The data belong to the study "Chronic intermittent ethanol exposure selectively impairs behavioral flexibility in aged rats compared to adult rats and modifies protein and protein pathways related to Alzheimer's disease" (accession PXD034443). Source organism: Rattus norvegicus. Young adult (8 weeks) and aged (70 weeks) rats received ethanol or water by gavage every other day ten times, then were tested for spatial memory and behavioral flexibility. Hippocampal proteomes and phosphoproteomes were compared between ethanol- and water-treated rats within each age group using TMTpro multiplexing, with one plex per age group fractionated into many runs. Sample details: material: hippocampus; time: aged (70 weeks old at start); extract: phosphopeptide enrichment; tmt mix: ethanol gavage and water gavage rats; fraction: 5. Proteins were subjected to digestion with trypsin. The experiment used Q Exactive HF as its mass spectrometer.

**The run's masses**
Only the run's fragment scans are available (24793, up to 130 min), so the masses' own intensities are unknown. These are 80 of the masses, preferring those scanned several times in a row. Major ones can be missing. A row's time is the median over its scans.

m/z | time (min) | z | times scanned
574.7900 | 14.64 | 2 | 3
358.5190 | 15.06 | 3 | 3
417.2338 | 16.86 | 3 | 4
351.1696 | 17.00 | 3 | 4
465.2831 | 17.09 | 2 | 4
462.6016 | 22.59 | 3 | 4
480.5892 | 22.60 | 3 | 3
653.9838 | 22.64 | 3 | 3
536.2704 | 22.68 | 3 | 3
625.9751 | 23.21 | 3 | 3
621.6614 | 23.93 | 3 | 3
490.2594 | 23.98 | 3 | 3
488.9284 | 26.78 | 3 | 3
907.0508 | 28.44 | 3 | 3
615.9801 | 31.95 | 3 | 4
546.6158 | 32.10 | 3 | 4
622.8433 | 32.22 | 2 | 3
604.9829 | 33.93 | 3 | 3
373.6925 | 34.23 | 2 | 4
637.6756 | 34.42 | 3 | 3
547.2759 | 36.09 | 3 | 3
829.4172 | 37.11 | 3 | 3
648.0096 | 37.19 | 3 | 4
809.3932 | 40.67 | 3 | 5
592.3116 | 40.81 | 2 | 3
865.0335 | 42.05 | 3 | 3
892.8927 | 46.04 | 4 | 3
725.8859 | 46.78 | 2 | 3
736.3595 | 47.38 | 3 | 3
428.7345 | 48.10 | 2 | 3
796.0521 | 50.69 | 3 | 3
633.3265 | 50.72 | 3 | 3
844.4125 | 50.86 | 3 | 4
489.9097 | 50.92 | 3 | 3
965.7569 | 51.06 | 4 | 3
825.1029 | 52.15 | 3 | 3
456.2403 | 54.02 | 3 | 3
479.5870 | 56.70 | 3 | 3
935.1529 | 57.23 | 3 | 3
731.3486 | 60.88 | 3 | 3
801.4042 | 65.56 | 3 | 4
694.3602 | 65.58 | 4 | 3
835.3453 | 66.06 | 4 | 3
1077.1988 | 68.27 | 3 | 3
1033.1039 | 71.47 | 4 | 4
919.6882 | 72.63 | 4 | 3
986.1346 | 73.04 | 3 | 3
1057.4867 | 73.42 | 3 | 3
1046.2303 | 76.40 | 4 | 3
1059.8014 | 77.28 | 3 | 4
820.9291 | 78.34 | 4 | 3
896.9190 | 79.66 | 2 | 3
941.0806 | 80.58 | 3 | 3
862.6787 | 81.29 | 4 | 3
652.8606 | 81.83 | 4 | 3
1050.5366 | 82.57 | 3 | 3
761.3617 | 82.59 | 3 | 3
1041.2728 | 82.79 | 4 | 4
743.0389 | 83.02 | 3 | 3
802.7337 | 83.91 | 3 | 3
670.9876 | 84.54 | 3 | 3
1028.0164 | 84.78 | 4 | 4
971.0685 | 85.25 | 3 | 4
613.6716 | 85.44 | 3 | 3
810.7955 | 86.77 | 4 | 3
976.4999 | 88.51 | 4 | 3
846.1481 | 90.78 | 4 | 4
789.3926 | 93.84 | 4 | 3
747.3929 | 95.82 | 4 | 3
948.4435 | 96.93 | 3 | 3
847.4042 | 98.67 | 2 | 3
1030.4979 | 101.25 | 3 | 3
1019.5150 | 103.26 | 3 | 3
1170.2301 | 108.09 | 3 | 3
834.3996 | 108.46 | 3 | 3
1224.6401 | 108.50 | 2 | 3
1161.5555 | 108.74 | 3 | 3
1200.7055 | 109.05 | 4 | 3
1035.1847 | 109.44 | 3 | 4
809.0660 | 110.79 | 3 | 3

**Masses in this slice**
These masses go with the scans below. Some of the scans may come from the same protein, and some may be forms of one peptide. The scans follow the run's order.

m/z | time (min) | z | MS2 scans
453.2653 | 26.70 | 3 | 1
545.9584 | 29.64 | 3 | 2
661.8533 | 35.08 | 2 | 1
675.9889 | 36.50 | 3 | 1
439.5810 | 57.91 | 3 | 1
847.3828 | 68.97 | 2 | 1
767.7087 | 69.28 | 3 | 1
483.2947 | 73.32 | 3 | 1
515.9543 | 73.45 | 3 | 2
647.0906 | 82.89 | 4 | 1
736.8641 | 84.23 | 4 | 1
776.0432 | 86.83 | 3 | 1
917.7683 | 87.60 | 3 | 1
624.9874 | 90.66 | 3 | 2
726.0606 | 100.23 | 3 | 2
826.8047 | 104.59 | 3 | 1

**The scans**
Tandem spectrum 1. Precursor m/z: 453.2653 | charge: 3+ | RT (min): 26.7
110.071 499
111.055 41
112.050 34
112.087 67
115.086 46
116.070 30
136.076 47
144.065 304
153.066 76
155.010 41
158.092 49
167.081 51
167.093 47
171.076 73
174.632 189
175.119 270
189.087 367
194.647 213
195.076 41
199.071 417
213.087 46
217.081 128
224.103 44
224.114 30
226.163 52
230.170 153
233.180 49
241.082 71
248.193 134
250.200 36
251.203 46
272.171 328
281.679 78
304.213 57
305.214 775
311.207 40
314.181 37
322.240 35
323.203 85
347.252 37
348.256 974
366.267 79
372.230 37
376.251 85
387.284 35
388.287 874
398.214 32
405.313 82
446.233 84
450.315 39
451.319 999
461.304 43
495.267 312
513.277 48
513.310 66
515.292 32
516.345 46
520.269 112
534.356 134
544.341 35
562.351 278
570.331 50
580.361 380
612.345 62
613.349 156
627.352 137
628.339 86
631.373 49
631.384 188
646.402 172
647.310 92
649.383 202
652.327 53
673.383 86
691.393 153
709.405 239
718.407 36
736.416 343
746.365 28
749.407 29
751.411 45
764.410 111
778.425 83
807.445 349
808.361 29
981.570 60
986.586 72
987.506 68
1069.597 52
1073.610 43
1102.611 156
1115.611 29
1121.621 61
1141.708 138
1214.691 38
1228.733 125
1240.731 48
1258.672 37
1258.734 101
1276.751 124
Assigned peaks:
  451.319 y1 +K(tmtpro)
  226.163 y1²⁺
  580.361 y2 +E
  709.405 y3 +E
  562.351 b3 +(tmtpro)-TVG
  649.383 b4 +S
  778.425 b5 +E
  281.679 y2-H2O²⁺
  691.393 y3-H2O
  544.341 b3-H2O
  631.373 b4-H2O
  534.356 a3
  305.214 whole tag
Possible peptides:
* (tmtpro)-TVGSEEK(tmtpro)	35%

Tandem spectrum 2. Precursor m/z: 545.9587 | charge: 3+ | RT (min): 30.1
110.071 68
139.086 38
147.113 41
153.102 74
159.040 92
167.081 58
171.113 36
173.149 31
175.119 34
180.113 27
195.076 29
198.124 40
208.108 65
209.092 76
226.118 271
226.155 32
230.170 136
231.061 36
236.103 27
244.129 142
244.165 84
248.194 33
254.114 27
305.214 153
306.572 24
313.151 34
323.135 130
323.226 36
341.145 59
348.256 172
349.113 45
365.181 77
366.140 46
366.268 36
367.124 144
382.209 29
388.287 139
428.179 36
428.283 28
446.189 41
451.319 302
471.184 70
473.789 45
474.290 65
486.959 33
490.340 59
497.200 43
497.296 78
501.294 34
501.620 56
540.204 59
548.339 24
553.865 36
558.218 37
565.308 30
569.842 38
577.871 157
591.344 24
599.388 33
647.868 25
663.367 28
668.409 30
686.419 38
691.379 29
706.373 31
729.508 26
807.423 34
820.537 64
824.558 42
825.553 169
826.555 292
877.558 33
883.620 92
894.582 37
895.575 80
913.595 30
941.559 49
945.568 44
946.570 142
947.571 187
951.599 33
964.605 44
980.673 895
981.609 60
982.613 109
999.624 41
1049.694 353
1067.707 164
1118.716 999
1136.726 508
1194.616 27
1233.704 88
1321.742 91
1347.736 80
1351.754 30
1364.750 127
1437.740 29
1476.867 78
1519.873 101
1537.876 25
Assigned peaks: no assignments
Possible peptides: unknown

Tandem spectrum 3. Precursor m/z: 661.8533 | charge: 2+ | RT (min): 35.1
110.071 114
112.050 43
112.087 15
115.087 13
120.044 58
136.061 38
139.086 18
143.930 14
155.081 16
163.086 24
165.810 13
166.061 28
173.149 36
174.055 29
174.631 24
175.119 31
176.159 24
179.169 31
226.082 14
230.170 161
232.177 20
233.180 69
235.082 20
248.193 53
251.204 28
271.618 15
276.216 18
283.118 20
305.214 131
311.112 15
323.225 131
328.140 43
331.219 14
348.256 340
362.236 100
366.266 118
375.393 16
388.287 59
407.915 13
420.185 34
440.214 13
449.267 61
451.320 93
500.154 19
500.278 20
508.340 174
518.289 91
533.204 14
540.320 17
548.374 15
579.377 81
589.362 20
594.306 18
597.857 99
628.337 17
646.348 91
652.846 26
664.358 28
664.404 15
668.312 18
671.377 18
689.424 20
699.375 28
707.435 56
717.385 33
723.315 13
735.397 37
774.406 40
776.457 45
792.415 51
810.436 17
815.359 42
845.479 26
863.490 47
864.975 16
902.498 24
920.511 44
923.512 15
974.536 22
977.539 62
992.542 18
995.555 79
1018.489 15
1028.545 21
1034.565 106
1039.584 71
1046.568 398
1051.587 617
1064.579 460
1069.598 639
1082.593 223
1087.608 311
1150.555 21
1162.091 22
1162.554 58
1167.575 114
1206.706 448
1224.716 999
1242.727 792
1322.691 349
Assigned peaks:
  451.320 y1 +K(tmtpro)
  508.340 y2 +G
  579.377 y3 +A
  707.435 y4 +Q
  362.236 b1 +(tmtpro)-G
  449.267 b2 +S
  815.359 b5 +S(ph)QA
  689.424 y4-H2O
  776.457 y5-H3PO4
  863.490 y6-H3PO4
  518.289 b3-H3PO4
  646.348 b4-H3PO4
  717.385 b5-H3PO4
  774.406 b6-H3PO4
  652.846 p-H2O²⁺
  1322.691 p
  305.214 whole tag
Possible peptides:
* (tmtpro)-GSS(ph)QAGK(tmtpro)	90%

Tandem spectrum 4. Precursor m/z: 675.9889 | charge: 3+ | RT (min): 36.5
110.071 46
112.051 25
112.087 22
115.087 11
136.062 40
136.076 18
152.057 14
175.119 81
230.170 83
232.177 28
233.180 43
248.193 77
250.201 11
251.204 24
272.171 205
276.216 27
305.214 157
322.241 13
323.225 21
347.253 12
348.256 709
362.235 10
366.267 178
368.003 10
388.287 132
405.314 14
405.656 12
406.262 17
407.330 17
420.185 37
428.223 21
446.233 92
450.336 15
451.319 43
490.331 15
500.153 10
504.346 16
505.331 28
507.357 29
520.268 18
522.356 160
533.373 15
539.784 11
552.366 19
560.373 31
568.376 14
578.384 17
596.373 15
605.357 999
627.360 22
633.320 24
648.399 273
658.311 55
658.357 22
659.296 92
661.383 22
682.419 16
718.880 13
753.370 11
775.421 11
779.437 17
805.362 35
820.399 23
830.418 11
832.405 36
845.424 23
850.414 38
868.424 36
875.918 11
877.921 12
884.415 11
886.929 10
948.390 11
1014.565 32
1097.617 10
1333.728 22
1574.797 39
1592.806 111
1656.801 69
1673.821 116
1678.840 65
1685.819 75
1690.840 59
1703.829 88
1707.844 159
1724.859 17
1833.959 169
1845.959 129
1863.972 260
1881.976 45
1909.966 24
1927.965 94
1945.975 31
Assigned peaks:
  175.119 y1 +R
  272.171 y2 +P
  948.390 y8
  362.235 b1 +(tmtpro)-G
  661.383 b4 +GLE
  775.421 b5 +N
  539.784 b7²⁺ +M(ox)R
  428.223 y4-H3PO4
  850.414 y8-H3PO4
  1014.565 b7-CH4SO
  1656.801 b13-H3PO4
  504.346 a3
  112.087 imm R-NH3
  305.214 whole tag
Possible peptides:
* (tmtpro)-GGLENM(ox)RPPNNSS(ph)PR	80%
* (tmtpro)-GGLENM(ox)RPPNNS(ph)SPR	10%
The fragments leave the site open.

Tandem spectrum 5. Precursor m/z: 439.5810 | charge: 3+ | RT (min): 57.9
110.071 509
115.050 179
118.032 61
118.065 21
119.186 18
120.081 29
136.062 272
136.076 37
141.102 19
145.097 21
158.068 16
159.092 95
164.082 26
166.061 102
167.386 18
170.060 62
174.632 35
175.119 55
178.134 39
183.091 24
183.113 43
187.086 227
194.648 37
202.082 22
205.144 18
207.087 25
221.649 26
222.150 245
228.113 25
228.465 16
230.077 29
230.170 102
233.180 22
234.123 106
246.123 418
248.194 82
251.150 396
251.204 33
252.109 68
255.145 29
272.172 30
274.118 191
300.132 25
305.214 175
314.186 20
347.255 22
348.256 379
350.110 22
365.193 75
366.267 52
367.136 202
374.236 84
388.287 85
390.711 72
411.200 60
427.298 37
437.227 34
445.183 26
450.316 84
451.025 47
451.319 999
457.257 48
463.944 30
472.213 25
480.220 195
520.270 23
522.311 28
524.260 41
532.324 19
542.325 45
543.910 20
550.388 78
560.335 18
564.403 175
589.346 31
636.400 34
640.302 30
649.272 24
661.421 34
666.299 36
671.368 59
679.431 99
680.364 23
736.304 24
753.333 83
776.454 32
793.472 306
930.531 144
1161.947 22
Assigned peaks:
  451.319 y1 +K(tmtpro)
  564.403 y2 +L
  679.431 y3 +D
  793.472 y4 +N
  930.531 y5 +H
  522.311 y6²⁺ +L
  274.118 b2 +SW
  524.260 b4 +LH
  753.333 b6 +ND
  661.421 y3-H2O
  457.257 y5-NH3²⁺
  736.304 b6-NH3
  246.123 a2
  202.082 int. ND-CO
  230.077 int. ND
  251.150 int. LH
  252.109 int. HN
  365.193 int. LHN
  367.136 int. HND
  437.227 int. WLH
  480.220 int. LHND
  110.071 imm H
  159.092 imm W
  305.214 whole tag
Possible peptides:
* SWLHNDLK(tmtpro)	99%

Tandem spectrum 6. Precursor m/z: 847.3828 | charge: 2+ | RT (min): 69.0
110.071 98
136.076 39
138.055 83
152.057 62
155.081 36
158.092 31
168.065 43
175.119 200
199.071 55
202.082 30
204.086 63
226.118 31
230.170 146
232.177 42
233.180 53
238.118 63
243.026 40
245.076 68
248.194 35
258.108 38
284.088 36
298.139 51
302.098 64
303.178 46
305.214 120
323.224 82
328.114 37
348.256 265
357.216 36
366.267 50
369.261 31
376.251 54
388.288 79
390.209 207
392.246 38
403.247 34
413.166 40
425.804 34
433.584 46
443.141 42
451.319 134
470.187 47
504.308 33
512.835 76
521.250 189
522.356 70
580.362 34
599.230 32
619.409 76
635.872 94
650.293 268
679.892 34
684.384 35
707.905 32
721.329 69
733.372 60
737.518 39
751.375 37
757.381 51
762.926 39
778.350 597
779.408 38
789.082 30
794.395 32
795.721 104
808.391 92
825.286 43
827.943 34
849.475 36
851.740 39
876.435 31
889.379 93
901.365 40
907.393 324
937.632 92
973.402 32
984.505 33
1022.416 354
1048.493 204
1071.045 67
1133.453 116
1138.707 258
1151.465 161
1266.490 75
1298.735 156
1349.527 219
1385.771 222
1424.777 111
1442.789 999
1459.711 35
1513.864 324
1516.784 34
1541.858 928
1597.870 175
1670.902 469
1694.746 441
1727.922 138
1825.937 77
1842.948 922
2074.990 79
Assigned peaks: no assignments
Possible peptides: no peptide assigned

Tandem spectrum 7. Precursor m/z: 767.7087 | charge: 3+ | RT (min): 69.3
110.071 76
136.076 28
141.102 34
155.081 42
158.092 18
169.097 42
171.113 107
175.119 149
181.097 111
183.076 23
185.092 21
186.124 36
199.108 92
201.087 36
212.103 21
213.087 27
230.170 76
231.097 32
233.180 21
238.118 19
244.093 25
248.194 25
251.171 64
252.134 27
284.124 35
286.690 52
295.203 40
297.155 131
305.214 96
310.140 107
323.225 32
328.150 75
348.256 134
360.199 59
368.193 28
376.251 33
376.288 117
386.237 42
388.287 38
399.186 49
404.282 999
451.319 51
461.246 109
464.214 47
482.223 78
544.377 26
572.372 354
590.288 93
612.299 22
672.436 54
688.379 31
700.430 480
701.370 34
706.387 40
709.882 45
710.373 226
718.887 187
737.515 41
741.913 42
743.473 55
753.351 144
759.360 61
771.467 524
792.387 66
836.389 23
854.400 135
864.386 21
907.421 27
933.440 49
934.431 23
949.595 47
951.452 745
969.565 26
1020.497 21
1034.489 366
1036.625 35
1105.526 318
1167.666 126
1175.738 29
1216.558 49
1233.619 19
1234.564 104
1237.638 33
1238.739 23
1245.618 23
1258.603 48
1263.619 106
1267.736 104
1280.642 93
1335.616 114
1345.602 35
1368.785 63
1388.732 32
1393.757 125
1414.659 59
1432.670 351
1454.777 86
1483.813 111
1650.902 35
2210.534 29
Assigned peaks:
  175.119 y1 +R
  360.199 y3 +GQ
  461.246 y4 +T
  590.288 y5 +E
  753.351 y6 +Y
  854.400 y7 +T
  951.452 y8 +P
  404.282 b1 +(tmtpro)-V
  572.372 b3 +PA
  700.430 b4 +Q
  771.467 b5 +A
  969.565 b7 +PT
  158.092 y1-NH3
  836.389 y7-H2O
  933.440 y8-H2O
  934.431 y8-NH3
  1034.489 y9-H3PO4
  1105.526 y10-H3PO4
  1234.564 y11-H3PO4
  1335.616 y12-H3PO4
  1432.670 y13-H3PO4
  376.288 a1
  544.377 a3
  672.436 a4
  743.473 a5
  141.102 int. PA-CO
  169.097 int. PA
  171.113 int. PT-CO
  181.097 int. PT-H2O
  183.076 int. EA-H2O
  199.108 int. PT
  201.087 int. EA
  213.087 int. TE-H2O
  231.097 int. TE
  297.155 int. PAQ
  310.140 int. PTE-H2O
  328.150 int. PTE
  368.193 int. PAQA
  399.186 int. APTE
  136.076 imm Y
  305.214 whole tag
Possible peptides:
* (tmtpro)-VPAQAPTEAT(ph)PTYETGQR	99%

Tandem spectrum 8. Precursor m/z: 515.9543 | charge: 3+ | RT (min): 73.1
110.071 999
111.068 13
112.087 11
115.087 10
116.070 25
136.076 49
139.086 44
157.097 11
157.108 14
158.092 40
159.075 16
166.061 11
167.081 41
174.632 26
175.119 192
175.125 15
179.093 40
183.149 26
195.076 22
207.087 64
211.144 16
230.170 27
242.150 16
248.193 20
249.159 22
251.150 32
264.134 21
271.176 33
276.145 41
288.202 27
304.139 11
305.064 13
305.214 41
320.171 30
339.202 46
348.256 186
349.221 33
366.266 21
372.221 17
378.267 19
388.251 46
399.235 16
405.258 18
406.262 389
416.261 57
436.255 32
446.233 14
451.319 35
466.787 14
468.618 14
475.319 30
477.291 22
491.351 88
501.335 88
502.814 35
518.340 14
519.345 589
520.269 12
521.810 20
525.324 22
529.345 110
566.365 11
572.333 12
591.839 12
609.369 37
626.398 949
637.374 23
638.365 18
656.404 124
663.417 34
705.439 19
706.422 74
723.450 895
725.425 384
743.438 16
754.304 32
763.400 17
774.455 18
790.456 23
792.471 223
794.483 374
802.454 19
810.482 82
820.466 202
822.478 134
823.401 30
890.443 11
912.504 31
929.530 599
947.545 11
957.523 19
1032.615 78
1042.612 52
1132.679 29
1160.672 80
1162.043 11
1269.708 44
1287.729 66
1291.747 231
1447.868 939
Assigned peaks:
  175.119 y1 +R
  288.202 y2 +L
  416.261 y3 +Q
  529.345 y4 +L
  626.398 y5 +P
  723.450 y6 +P
  890.443 y7 +S(ph)
  406.262 b1 +(tmtpro)-T
  519.345 b2 +L
  656.404 b3 +H
  823.401 b4 +S(ph)
  157.108 y1-H2O
  158.092 y1-NH3
  271.176 y2-NH3
  399.235 y3-NH3
  609.369 y5-NH3
  706.422 y6-NH3
  792.471 y7-H3PO4
  929.530 y8-H3PO4
  1042.612 y9-H3PO4
  521.810 y9-H3PO4²⁺
  501.335 b2-H2O
  725.425 b4-H3PO4
  822.478 b5-H3PO4
  1032.615 b7-H3PO4
  1160.672 b8-H3PO4
  378.267 a1
  491.351 a2
  183.149 int. PL-CO
  211.144 int. PL
  242.150 int. LQ
  251.150 int. LH
  305.064 int. HS(ph)
  339.202 int. PLQ
  436.255 int. PPLQ
  110.071 imm H
  112.087 imm R-NH3
  305.214 whole tag
Possible peptides:
* (tmtpro)-TLHS(ph)PPLQLR	99%

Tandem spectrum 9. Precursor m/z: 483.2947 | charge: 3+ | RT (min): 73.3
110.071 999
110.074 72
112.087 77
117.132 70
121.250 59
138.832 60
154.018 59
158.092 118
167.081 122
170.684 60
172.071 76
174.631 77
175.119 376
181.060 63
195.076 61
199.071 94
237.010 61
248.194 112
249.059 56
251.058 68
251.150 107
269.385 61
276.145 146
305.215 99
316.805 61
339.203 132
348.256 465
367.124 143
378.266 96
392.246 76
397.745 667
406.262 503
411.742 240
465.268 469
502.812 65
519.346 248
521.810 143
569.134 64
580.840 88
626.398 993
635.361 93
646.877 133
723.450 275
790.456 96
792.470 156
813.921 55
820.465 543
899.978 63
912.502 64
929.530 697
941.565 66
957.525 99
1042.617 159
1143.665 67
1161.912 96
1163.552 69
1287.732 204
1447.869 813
Compared with scan 8, this peptide measures about 97.98 Da lighter. The peaks in common include scan 8's b1, b2, y1, y5 and y6. Shifted by that mass: that scan's y7 to 792.470.
Assigned peaks:
  175.119 y1 +R
  626.398 y5
  723.450 y6 +P
  792.470 y7 +S(-h2o)
  929.530 y8 +H
  465.268 y8²⁺
  1042.617 y9 +L
  521.810 y9²⁺
  406.262 b1 +(tmtpro)-T
  519.346 b2 +L
  411.742 b5²⁺ +HS(-h2o)P
  580.840 b8²⁺ +PLQ
  158.092 y1-NH3
  912.502 y8-NH3
  378.266 a1
  1447.869 p
  167.081 int. S(-h2o)P
  251.150 int. LH
  339.203 int. PLQ
  110.071 imm H
  112.087 imm R-NH3
  305.215 whole tag
Possible peptides:
* (tmtpro)-TLHS(-h2o)PPLQLR	90%

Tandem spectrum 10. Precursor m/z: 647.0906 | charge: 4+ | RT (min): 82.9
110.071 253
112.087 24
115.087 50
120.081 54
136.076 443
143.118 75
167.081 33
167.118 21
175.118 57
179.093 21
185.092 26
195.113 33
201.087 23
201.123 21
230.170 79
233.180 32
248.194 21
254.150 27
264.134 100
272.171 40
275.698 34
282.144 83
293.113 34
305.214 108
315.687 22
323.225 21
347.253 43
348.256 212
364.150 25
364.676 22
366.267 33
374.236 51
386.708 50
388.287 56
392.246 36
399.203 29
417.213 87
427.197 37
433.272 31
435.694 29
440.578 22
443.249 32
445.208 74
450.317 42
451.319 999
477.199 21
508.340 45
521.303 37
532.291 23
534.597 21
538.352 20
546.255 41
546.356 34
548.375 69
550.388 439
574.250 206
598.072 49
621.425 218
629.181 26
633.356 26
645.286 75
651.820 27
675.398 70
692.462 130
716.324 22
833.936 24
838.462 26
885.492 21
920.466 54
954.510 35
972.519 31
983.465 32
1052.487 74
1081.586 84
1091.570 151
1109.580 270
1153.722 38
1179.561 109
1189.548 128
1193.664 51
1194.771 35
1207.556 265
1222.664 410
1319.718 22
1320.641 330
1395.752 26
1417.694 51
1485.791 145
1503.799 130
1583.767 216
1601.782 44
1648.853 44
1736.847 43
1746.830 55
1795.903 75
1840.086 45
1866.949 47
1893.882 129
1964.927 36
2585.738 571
Assigned peaks:
  451.319 y1 +K(tmtpro)
  550.388 y2 +V
  275.698 y2²⁺
  621.425 y3 +A
  692.462 y4 +A
  633.356 y9²⁺
  435.694 b4²⁺
  983.465 b5 +L
  1207.556 b7 +SH
  1320.641 b8 +L
  1417.694 b9 +P
  1601.782 b11 +PS
  534.597 b11³⁺
  1893.882 b13 +YE
  1964.927 b14 +A
  521.303 b2-H3PO4
  386.708 b4-H3PO4²⁺
  885.492 b5-H3PO4
  443.249 b5-H3PO4²⁺
  972.519 b6-H3PO4
  1052.487 b6-H2O
  1109.580 b7-H3PO4
  1189.548 b7-H2O
  1222.664 b8-H3PO4
  651.820 b8-H2O²⁺
  1319.718 b9-H3PO4
  1503.799 b11-H3PO4
  1583.767 b11-H2O
  1746.830 b12-H2O
  833.936 b12-H3PO4²⁺
  1795.903 b13-H3PO4
  1866.949 b14-H3PO4
  1179.561 a7
  167.081 int. PS-H2O
  167.118 int. PP-CO
  185.092 int. PS
  195.113 int. PP
  201.087 int. EA
  201.123 int. LS
  264.134 int. PPS-H2O
  282.144 int. PPS
  293.113 int. YE
  364.150 int. YEA
  445.208 int. PPSY
  477.199 int. PSYE
  574.250 int. PPSYE
  645.286 int. PPSYEA
  110.071 imm H
  120.081 imm F
  136.076 imm Y
  305.214 whole tag
Possible peptides:
* (tmtpro)-S(ph)FHNLSHLPPSYEAAVK(tmtpro)	99%

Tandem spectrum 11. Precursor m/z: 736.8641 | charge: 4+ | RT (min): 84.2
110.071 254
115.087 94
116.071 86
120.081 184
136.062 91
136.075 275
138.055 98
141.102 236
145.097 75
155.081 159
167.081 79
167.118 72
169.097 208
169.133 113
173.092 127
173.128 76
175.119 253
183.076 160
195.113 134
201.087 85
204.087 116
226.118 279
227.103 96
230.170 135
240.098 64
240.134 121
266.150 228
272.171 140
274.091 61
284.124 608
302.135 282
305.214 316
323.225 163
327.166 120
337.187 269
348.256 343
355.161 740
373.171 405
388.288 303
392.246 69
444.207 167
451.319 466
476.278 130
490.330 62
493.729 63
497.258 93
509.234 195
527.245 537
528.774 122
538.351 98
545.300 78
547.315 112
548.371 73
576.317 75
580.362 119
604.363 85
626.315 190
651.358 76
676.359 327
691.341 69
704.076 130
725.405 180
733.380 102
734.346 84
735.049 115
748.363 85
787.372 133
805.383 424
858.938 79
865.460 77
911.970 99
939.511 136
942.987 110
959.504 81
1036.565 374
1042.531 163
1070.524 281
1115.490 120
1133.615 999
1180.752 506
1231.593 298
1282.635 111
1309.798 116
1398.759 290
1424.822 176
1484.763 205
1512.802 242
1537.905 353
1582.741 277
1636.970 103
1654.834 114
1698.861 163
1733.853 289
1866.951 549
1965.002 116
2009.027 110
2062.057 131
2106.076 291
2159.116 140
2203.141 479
Assigned peaks:
  175.119 y1 +R
  1231.593 y10
  201.087 b2 +(ac)-SA
  302.135 b3 +T
  373.171 b4 +A
  444.207 b5 +A
  939.511 y8-H3PO4
  1036.565 y9-H3PO4
  1133.615 y10-H3PO4
  651.358 y12-H3PO4²⁺
  691.341 y12-H2O²⁺
  1398.759 y13-H3PO4
  1512.802 y15-H3PO4
  1698.861 y17-H3PO4
  1866.951 y19-H3PO4
  2009.027 y21-H3PO4
  2106.076 y22-H3PO4
  2203.141 y23-H3PO4
  183.076 b2-H2O
  284.124 b3-H2O
  355.161 b4-H2O
  527.245 b6-H2O
  626.315 b7-H2O
  173.092 a2
  226.118 int. PAG
  240.134 int. PAA
  266.150 int. PPA
  337.187 int. PPAA
Possible peptides:
* (ac)-SATAATVPPAAPAGEGGPPAPPPNLTS(ph)NRR	55%
* (ac)-SATAATVPPAAPAGEGGPPAPPPNLT(ph)SNRR	45%
The fragments leave the site open.

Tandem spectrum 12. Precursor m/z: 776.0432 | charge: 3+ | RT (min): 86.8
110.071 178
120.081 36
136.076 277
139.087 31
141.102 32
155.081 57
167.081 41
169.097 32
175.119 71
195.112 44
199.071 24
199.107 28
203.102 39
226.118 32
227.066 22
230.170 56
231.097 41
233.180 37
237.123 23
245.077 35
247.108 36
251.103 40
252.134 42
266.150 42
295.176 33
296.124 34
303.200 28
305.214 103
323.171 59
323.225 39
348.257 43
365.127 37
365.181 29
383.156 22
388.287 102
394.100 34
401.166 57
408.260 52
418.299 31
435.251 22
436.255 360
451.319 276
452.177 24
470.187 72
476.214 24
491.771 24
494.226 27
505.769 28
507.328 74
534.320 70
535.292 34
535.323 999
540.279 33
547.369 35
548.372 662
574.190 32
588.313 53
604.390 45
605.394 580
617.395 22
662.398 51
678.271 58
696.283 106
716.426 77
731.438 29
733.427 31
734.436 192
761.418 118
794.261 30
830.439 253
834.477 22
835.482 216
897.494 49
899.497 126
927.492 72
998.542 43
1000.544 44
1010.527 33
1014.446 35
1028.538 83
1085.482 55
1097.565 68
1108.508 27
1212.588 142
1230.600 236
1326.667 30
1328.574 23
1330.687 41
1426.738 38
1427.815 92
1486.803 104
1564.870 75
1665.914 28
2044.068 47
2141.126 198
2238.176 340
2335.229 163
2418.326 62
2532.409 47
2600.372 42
Assigned peaks:
  451.319 y1 +K(tmtpro)
  548.372 y2 +P
  605.394 y3 +G
  303.200 y3²⁺
  734.436 y4 +E
  835.482 y5 +T
  998.542 y6 +Y
  436.255 b1 +(tmtpro)-M
  535.323 b2 +V
  761.418 b4 +PE
  1328.574 b9
  716.426 y4-H2O
  830.439 b5-H3PO4
  927.492 b6-H3PO4
  1028.538 b7-H3PO4
  1108.508 b7-H2O
  1230.600 b9-H3PO4
  408.260 a1
  507.328 a2
  733.427 a4
  155.081 int. GP
  199.107 int. PT
  203.102 int. TE-CO
  231.097 int. TE
  394.100 int. PES(ph)
  401.166 int. PTSD
  136.076 imm Y
  305.214 whole tag
Possible peptides:
* (tmtpro)-MVPES(ph)PTSDYTEGPK(tmtpro)	98%

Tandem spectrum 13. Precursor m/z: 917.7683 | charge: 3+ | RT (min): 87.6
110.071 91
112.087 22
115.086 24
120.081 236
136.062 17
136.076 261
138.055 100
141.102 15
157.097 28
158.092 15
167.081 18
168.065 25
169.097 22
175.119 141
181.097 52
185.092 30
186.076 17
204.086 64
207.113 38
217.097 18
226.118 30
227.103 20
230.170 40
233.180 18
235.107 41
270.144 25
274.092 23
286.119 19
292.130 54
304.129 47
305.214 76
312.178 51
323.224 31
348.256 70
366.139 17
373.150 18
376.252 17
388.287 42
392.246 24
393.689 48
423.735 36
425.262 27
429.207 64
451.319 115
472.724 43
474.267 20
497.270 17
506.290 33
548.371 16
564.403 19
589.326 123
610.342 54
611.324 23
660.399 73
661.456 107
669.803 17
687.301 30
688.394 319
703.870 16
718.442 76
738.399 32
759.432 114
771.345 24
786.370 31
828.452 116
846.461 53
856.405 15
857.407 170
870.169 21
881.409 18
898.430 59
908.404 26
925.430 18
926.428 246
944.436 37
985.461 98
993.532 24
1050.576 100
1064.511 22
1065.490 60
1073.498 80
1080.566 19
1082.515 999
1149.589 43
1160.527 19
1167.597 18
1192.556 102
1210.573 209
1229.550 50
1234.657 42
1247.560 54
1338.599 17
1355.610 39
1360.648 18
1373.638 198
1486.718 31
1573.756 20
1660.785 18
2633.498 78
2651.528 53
Assigned peaks:
  175.119 y1 +R
  312.178 y2 +H
  425.262 y3 +L
  610.342 y5 +GQ
  738.399 y6 +Q
  898.430 y7 +C(cam)
  985.461 y8 +S
  1082.515 y9 +P
  1210.573 y10 +Q
  1373.638 y11 +Y
  1486.718 y12 +L
  1573.756 y13 +S
  1660.785 y14 +S
  392.246 b1 +(tmtpro)-S
  506.290 b2 +N
  687.301 b3 +T(ph)
  786.370 b4 +V
  857.407 b5 +A
  944.436 b6 +S
  158.092 y1-NH3
  881.409 y7-NH3
  1064.511 y9-H2O
  1065.490 y9-NH3
  1192.556 y10-H2O
  589.326 b3-H3PO4
  688.394 b4-H3PO4
  759.432 b5-H3PO4
  846.461 b6-H3PO4
  926.428 b6-H2O
  993.532 b7-H3PO4
  1073.498 b7-H2O
  1080.566 b8-H3PO4
  1160.527 b8-H2O
  1167.597 b9-H3PO4
  1247.560 b9-H2O
  1360.648 b10-H2O
  157.097 int. PS-CO
  167.081 int. PS-H2O
  185.092 int. PS
  207.113 int. SF-CO
  217.097 int. SF-H2O
  226.118 int. QP
  235.107 int. SF
  292.130 int. YQ
  110.071 imm H
  112.087 imm R-NH3
  120.081 imm F
  136.076 imm Y
  305.214 whole tag
Possible peptides:
* (tmtpro)-SNT(ph)VASFSSLYQPSC(cam)QGQLHR	98%

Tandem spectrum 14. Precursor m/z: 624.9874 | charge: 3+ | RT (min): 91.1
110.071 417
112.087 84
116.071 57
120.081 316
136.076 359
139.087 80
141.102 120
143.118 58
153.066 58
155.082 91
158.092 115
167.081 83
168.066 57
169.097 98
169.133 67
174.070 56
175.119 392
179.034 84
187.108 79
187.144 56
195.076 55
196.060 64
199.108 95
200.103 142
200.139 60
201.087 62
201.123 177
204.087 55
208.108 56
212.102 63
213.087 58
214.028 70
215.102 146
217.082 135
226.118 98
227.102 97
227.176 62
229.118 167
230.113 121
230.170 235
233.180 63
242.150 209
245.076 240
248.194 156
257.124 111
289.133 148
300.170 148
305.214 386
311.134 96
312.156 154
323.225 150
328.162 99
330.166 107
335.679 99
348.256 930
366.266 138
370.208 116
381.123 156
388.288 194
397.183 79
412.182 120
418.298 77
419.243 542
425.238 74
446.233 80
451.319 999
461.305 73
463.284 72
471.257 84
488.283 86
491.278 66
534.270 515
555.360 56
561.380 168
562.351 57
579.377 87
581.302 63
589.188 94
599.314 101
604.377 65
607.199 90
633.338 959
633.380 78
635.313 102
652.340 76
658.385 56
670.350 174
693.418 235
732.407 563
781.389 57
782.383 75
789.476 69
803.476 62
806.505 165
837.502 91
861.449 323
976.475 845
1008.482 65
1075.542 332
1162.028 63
Assigned peaks:
  175.119 y1 +R
  419.243 y3 +IM
  534.270 y4 +D
  633.338 y5 +V
  732.407 y6 +V
  861.449 y7 +E
  976.475 y8 +D
  1075.542 y9 +V
  242.150 b2 +LQ
  370.208 b3 +Q
  471.257 b4 +T
  599.314 b5 +Q
  670.350 b6 +A
  158.092 y1-NH3
  289.133 y2-NH3
  581.302 b5-H2O
  652.340 b6-H2O
  781.389 b7-NH3
  328.162 int. QAQ
  112.087 imm R-NH3
Possible peptides:
* LQQTQAQVDEVVDIMR	99%

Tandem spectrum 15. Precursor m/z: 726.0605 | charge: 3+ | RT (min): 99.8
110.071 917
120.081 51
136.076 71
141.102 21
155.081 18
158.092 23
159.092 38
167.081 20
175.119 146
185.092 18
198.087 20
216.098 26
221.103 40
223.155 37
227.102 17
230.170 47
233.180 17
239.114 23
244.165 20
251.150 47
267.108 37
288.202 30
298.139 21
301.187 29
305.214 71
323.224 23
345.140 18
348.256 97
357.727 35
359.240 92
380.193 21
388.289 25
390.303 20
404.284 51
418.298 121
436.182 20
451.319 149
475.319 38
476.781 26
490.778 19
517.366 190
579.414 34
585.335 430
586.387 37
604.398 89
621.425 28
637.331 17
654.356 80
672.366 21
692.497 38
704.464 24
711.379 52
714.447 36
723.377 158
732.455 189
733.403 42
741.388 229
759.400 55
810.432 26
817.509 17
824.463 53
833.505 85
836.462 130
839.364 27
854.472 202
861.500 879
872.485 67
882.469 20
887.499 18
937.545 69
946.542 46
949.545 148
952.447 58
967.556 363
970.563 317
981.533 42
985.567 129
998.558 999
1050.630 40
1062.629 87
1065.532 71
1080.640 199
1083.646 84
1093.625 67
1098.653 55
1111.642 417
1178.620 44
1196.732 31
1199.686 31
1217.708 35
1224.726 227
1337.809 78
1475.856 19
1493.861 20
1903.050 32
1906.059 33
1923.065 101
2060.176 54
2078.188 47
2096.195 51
Assigned peaks:
  175.119 y1 +R
  288.202 y2 +L
  359.240 y3 +A
  585.335 y5 +PE
  839.364 y7 +SS(ph)
  952.447 y8 +L
  1065.532 y9 +L
  1178.620 y10 +L
  418.298 b1 +(tmtpro)-L
  517.366 b2 +V
  604.398 b3 +S
  732.455 b4 +Q
  861.500 b5 +E
  998.558 b6 +H
  1111.642 b7 +L
  1224.726 b8 +L
  1337.809 b9 +L
  158.092 y1-NH3
  654.356 y6-H3PO4
  741.388 y7-H3PO4
  854.472 y8-H3PO4
  967.556 y9-H3PO4
  1080.640 y10-H3PO4
  1217.708 y11-H3PO4
  586.387 b3-H2O
  714.447 b4-H2O
  981.533 b6-NH3
  490.778 b6-H2O²⁺
  1093.625 b7-H2O
  1493.861 b11-H3PO4
  390.303 a1
  704.464 a4
  833.505 a5
  970.563 a6
  1083.646 a7
  1196.732 a8
  198.087 int. SQ-H2O
  216.098 int. SQ
  223.155 int. HL-CO
  227.102 int. PE
  239.114 int. EH-CO
  251.150 int. HL
  267.108 int. EH
  298.139 int. PEA
  345.140 int. SQE
  380.193 int. EHL
  110.071 imm H
  305.214 whole tag
Possible peptides:
* (tmtpro)-LVSQEHLLLSS(ph)PEALR	70%
* (tmtpro)-LVSQEHLLLS(ph)SPEALR	30%
The fragments leave the site open.

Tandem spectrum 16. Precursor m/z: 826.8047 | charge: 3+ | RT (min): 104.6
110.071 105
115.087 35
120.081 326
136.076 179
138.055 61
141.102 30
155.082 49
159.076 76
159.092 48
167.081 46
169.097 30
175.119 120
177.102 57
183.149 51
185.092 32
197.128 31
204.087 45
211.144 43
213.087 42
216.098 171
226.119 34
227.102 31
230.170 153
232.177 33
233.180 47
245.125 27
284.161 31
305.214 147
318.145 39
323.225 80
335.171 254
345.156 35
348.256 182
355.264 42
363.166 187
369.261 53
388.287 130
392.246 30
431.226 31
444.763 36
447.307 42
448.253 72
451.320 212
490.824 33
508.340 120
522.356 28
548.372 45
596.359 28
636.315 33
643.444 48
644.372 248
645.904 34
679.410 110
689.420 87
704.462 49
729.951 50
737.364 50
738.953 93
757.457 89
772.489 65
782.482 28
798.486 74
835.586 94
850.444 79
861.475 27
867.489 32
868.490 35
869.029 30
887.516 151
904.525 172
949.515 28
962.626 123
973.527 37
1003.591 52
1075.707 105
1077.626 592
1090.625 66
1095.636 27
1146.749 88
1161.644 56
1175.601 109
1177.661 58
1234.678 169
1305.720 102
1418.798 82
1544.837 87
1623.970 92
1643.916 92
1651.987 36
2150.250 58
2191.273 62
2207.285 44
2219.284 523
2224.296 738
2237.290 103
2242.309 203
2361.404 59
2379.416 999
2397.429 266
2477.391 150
Assigned peaks:
  175.119 y1 +R
  448.253 y4 +SVS
  644.372 y6 +PV
  757.457 y7 +L
  904.525 y8 +F
  1003.591 y9 +V
  1090.625 y10 +S
  1177.661 y11 +S
  1234.678 y12 +G
  1305.720 y13 +A
  1418.798 y14 +L
  369.261 b1²⁺ +(tmtpro)-K(tmtpro)
  447.307 b3²⁺ +VG
  861.475 b11²⁺
  245.125 y2-NH3
  431.226 y4-NH3
  1544.837 y16-H3PO4
  1643.916 y17-H3PO4
  962.626 b4-H3PO4
  1075.707 b5-H3PO4
  1146.749 b6-H3PO4
  645.904 b8-H3PO4²⁺
  689.420 b9-H3PO4²⁺
  738.953 b10-H3PO4²⁺
  1623.970 b11-H3PO4
  869.029 b12-H3PO4²⁺
  216.098 int. AGS
  284.161 int. PVS
  120.081 imm F
  305.214 whole tag
Possible peptides:
* (tmtpro)-K(tmtpro)VGS(ph)LAGSSVFLPVSVSR	99%

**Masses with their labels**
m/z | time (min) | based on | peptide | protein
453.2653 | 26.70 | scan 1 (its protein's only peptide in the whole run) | (tmtpro)-TVGSEEK(tmtpro) (only a guess) | Dnhd1, if the peptide is right (rests on one peptide)
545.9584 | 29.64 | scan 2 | not assigned | -
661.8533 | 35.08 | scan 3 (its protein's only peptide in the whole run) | (tmtpro)-GSS(ph)QAGK(tmtpro) | Slc44a2 (rests on one peptide)
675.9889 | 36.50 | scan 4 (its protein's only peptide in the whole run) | (tmtpro)-GGLENM(ox)RPPNNSS(ph)PR (site uncertain) | Zbtb1 (rests on one peptide)
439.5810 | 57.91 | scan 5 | SWLHNDLK(tmtpro) | Ndufs1
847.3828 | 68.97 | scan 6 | not assigned | -
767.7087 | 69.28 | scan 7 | (tmtpro)-VPAQAPTEAT(ph)PTYETGQR | Tsc2
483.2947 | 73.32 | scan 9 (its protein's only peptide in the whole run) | (tmtpro)-TLHS(-h2o)PPLQLR | Ppip5k1 (rests on one peptide)
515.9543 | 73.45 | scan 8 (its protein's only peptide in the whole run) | (tmtpro)-TLHS(ph)PPLQLR | Ppip5k1 (rests on one peptide)
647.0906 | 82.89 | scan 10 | (tmtpro)-S(ph)FHNLSHLPPSYEAAVK(tmtpro) | Shisa7
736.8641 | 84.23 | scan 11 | (ac)-SATAATVPPAAPAGEGGPPAPPPNLTS(ph)NRR (site uncertain) | Vamp2
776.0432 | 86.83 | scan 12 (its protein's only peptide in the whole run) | (tmtpro)-MVPES(ph)PTSDYTEGPK(tmtpro) | Dagla (rests on one peptide)
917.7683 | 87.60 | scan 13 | (tmtpro)-SNT(ph)VASFSSLYQPSC(cam)QGQLHR | Tsc2
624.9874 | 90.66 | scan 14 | LQQTQAQVDEVVDIMR | Vamp2
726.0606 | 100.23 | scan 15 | (tmtpro)-LVSQEHLLLSS(ph)PEALR (site uncertain) | Shisa7
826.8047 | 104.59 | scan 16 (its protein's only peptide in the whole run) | (tmtpro)-K(tmtpro)VGS(ph)LAGSSVFLPVSVSR | Cnnm1 (rests on one peptide)

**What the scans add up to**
- Scans 7 and 13: 2 peptides of Tuberin (Tsc2, P49816). These scans cover residues 1269-1289 and 1778-1795 of its 1809 residues.
- Scans 10 and 15: 2 peptides of Shisa family member 7 (Shisa7, D3ZPJ0). These scans cover residues 317-333 and 428-443 of its 558 residues.
- Scans 11 and 14: 2 peptides of Vesicle-associated membrane protein 2 (Vamp2, P63045). These scans cover residues 2-47 of its 116 residues.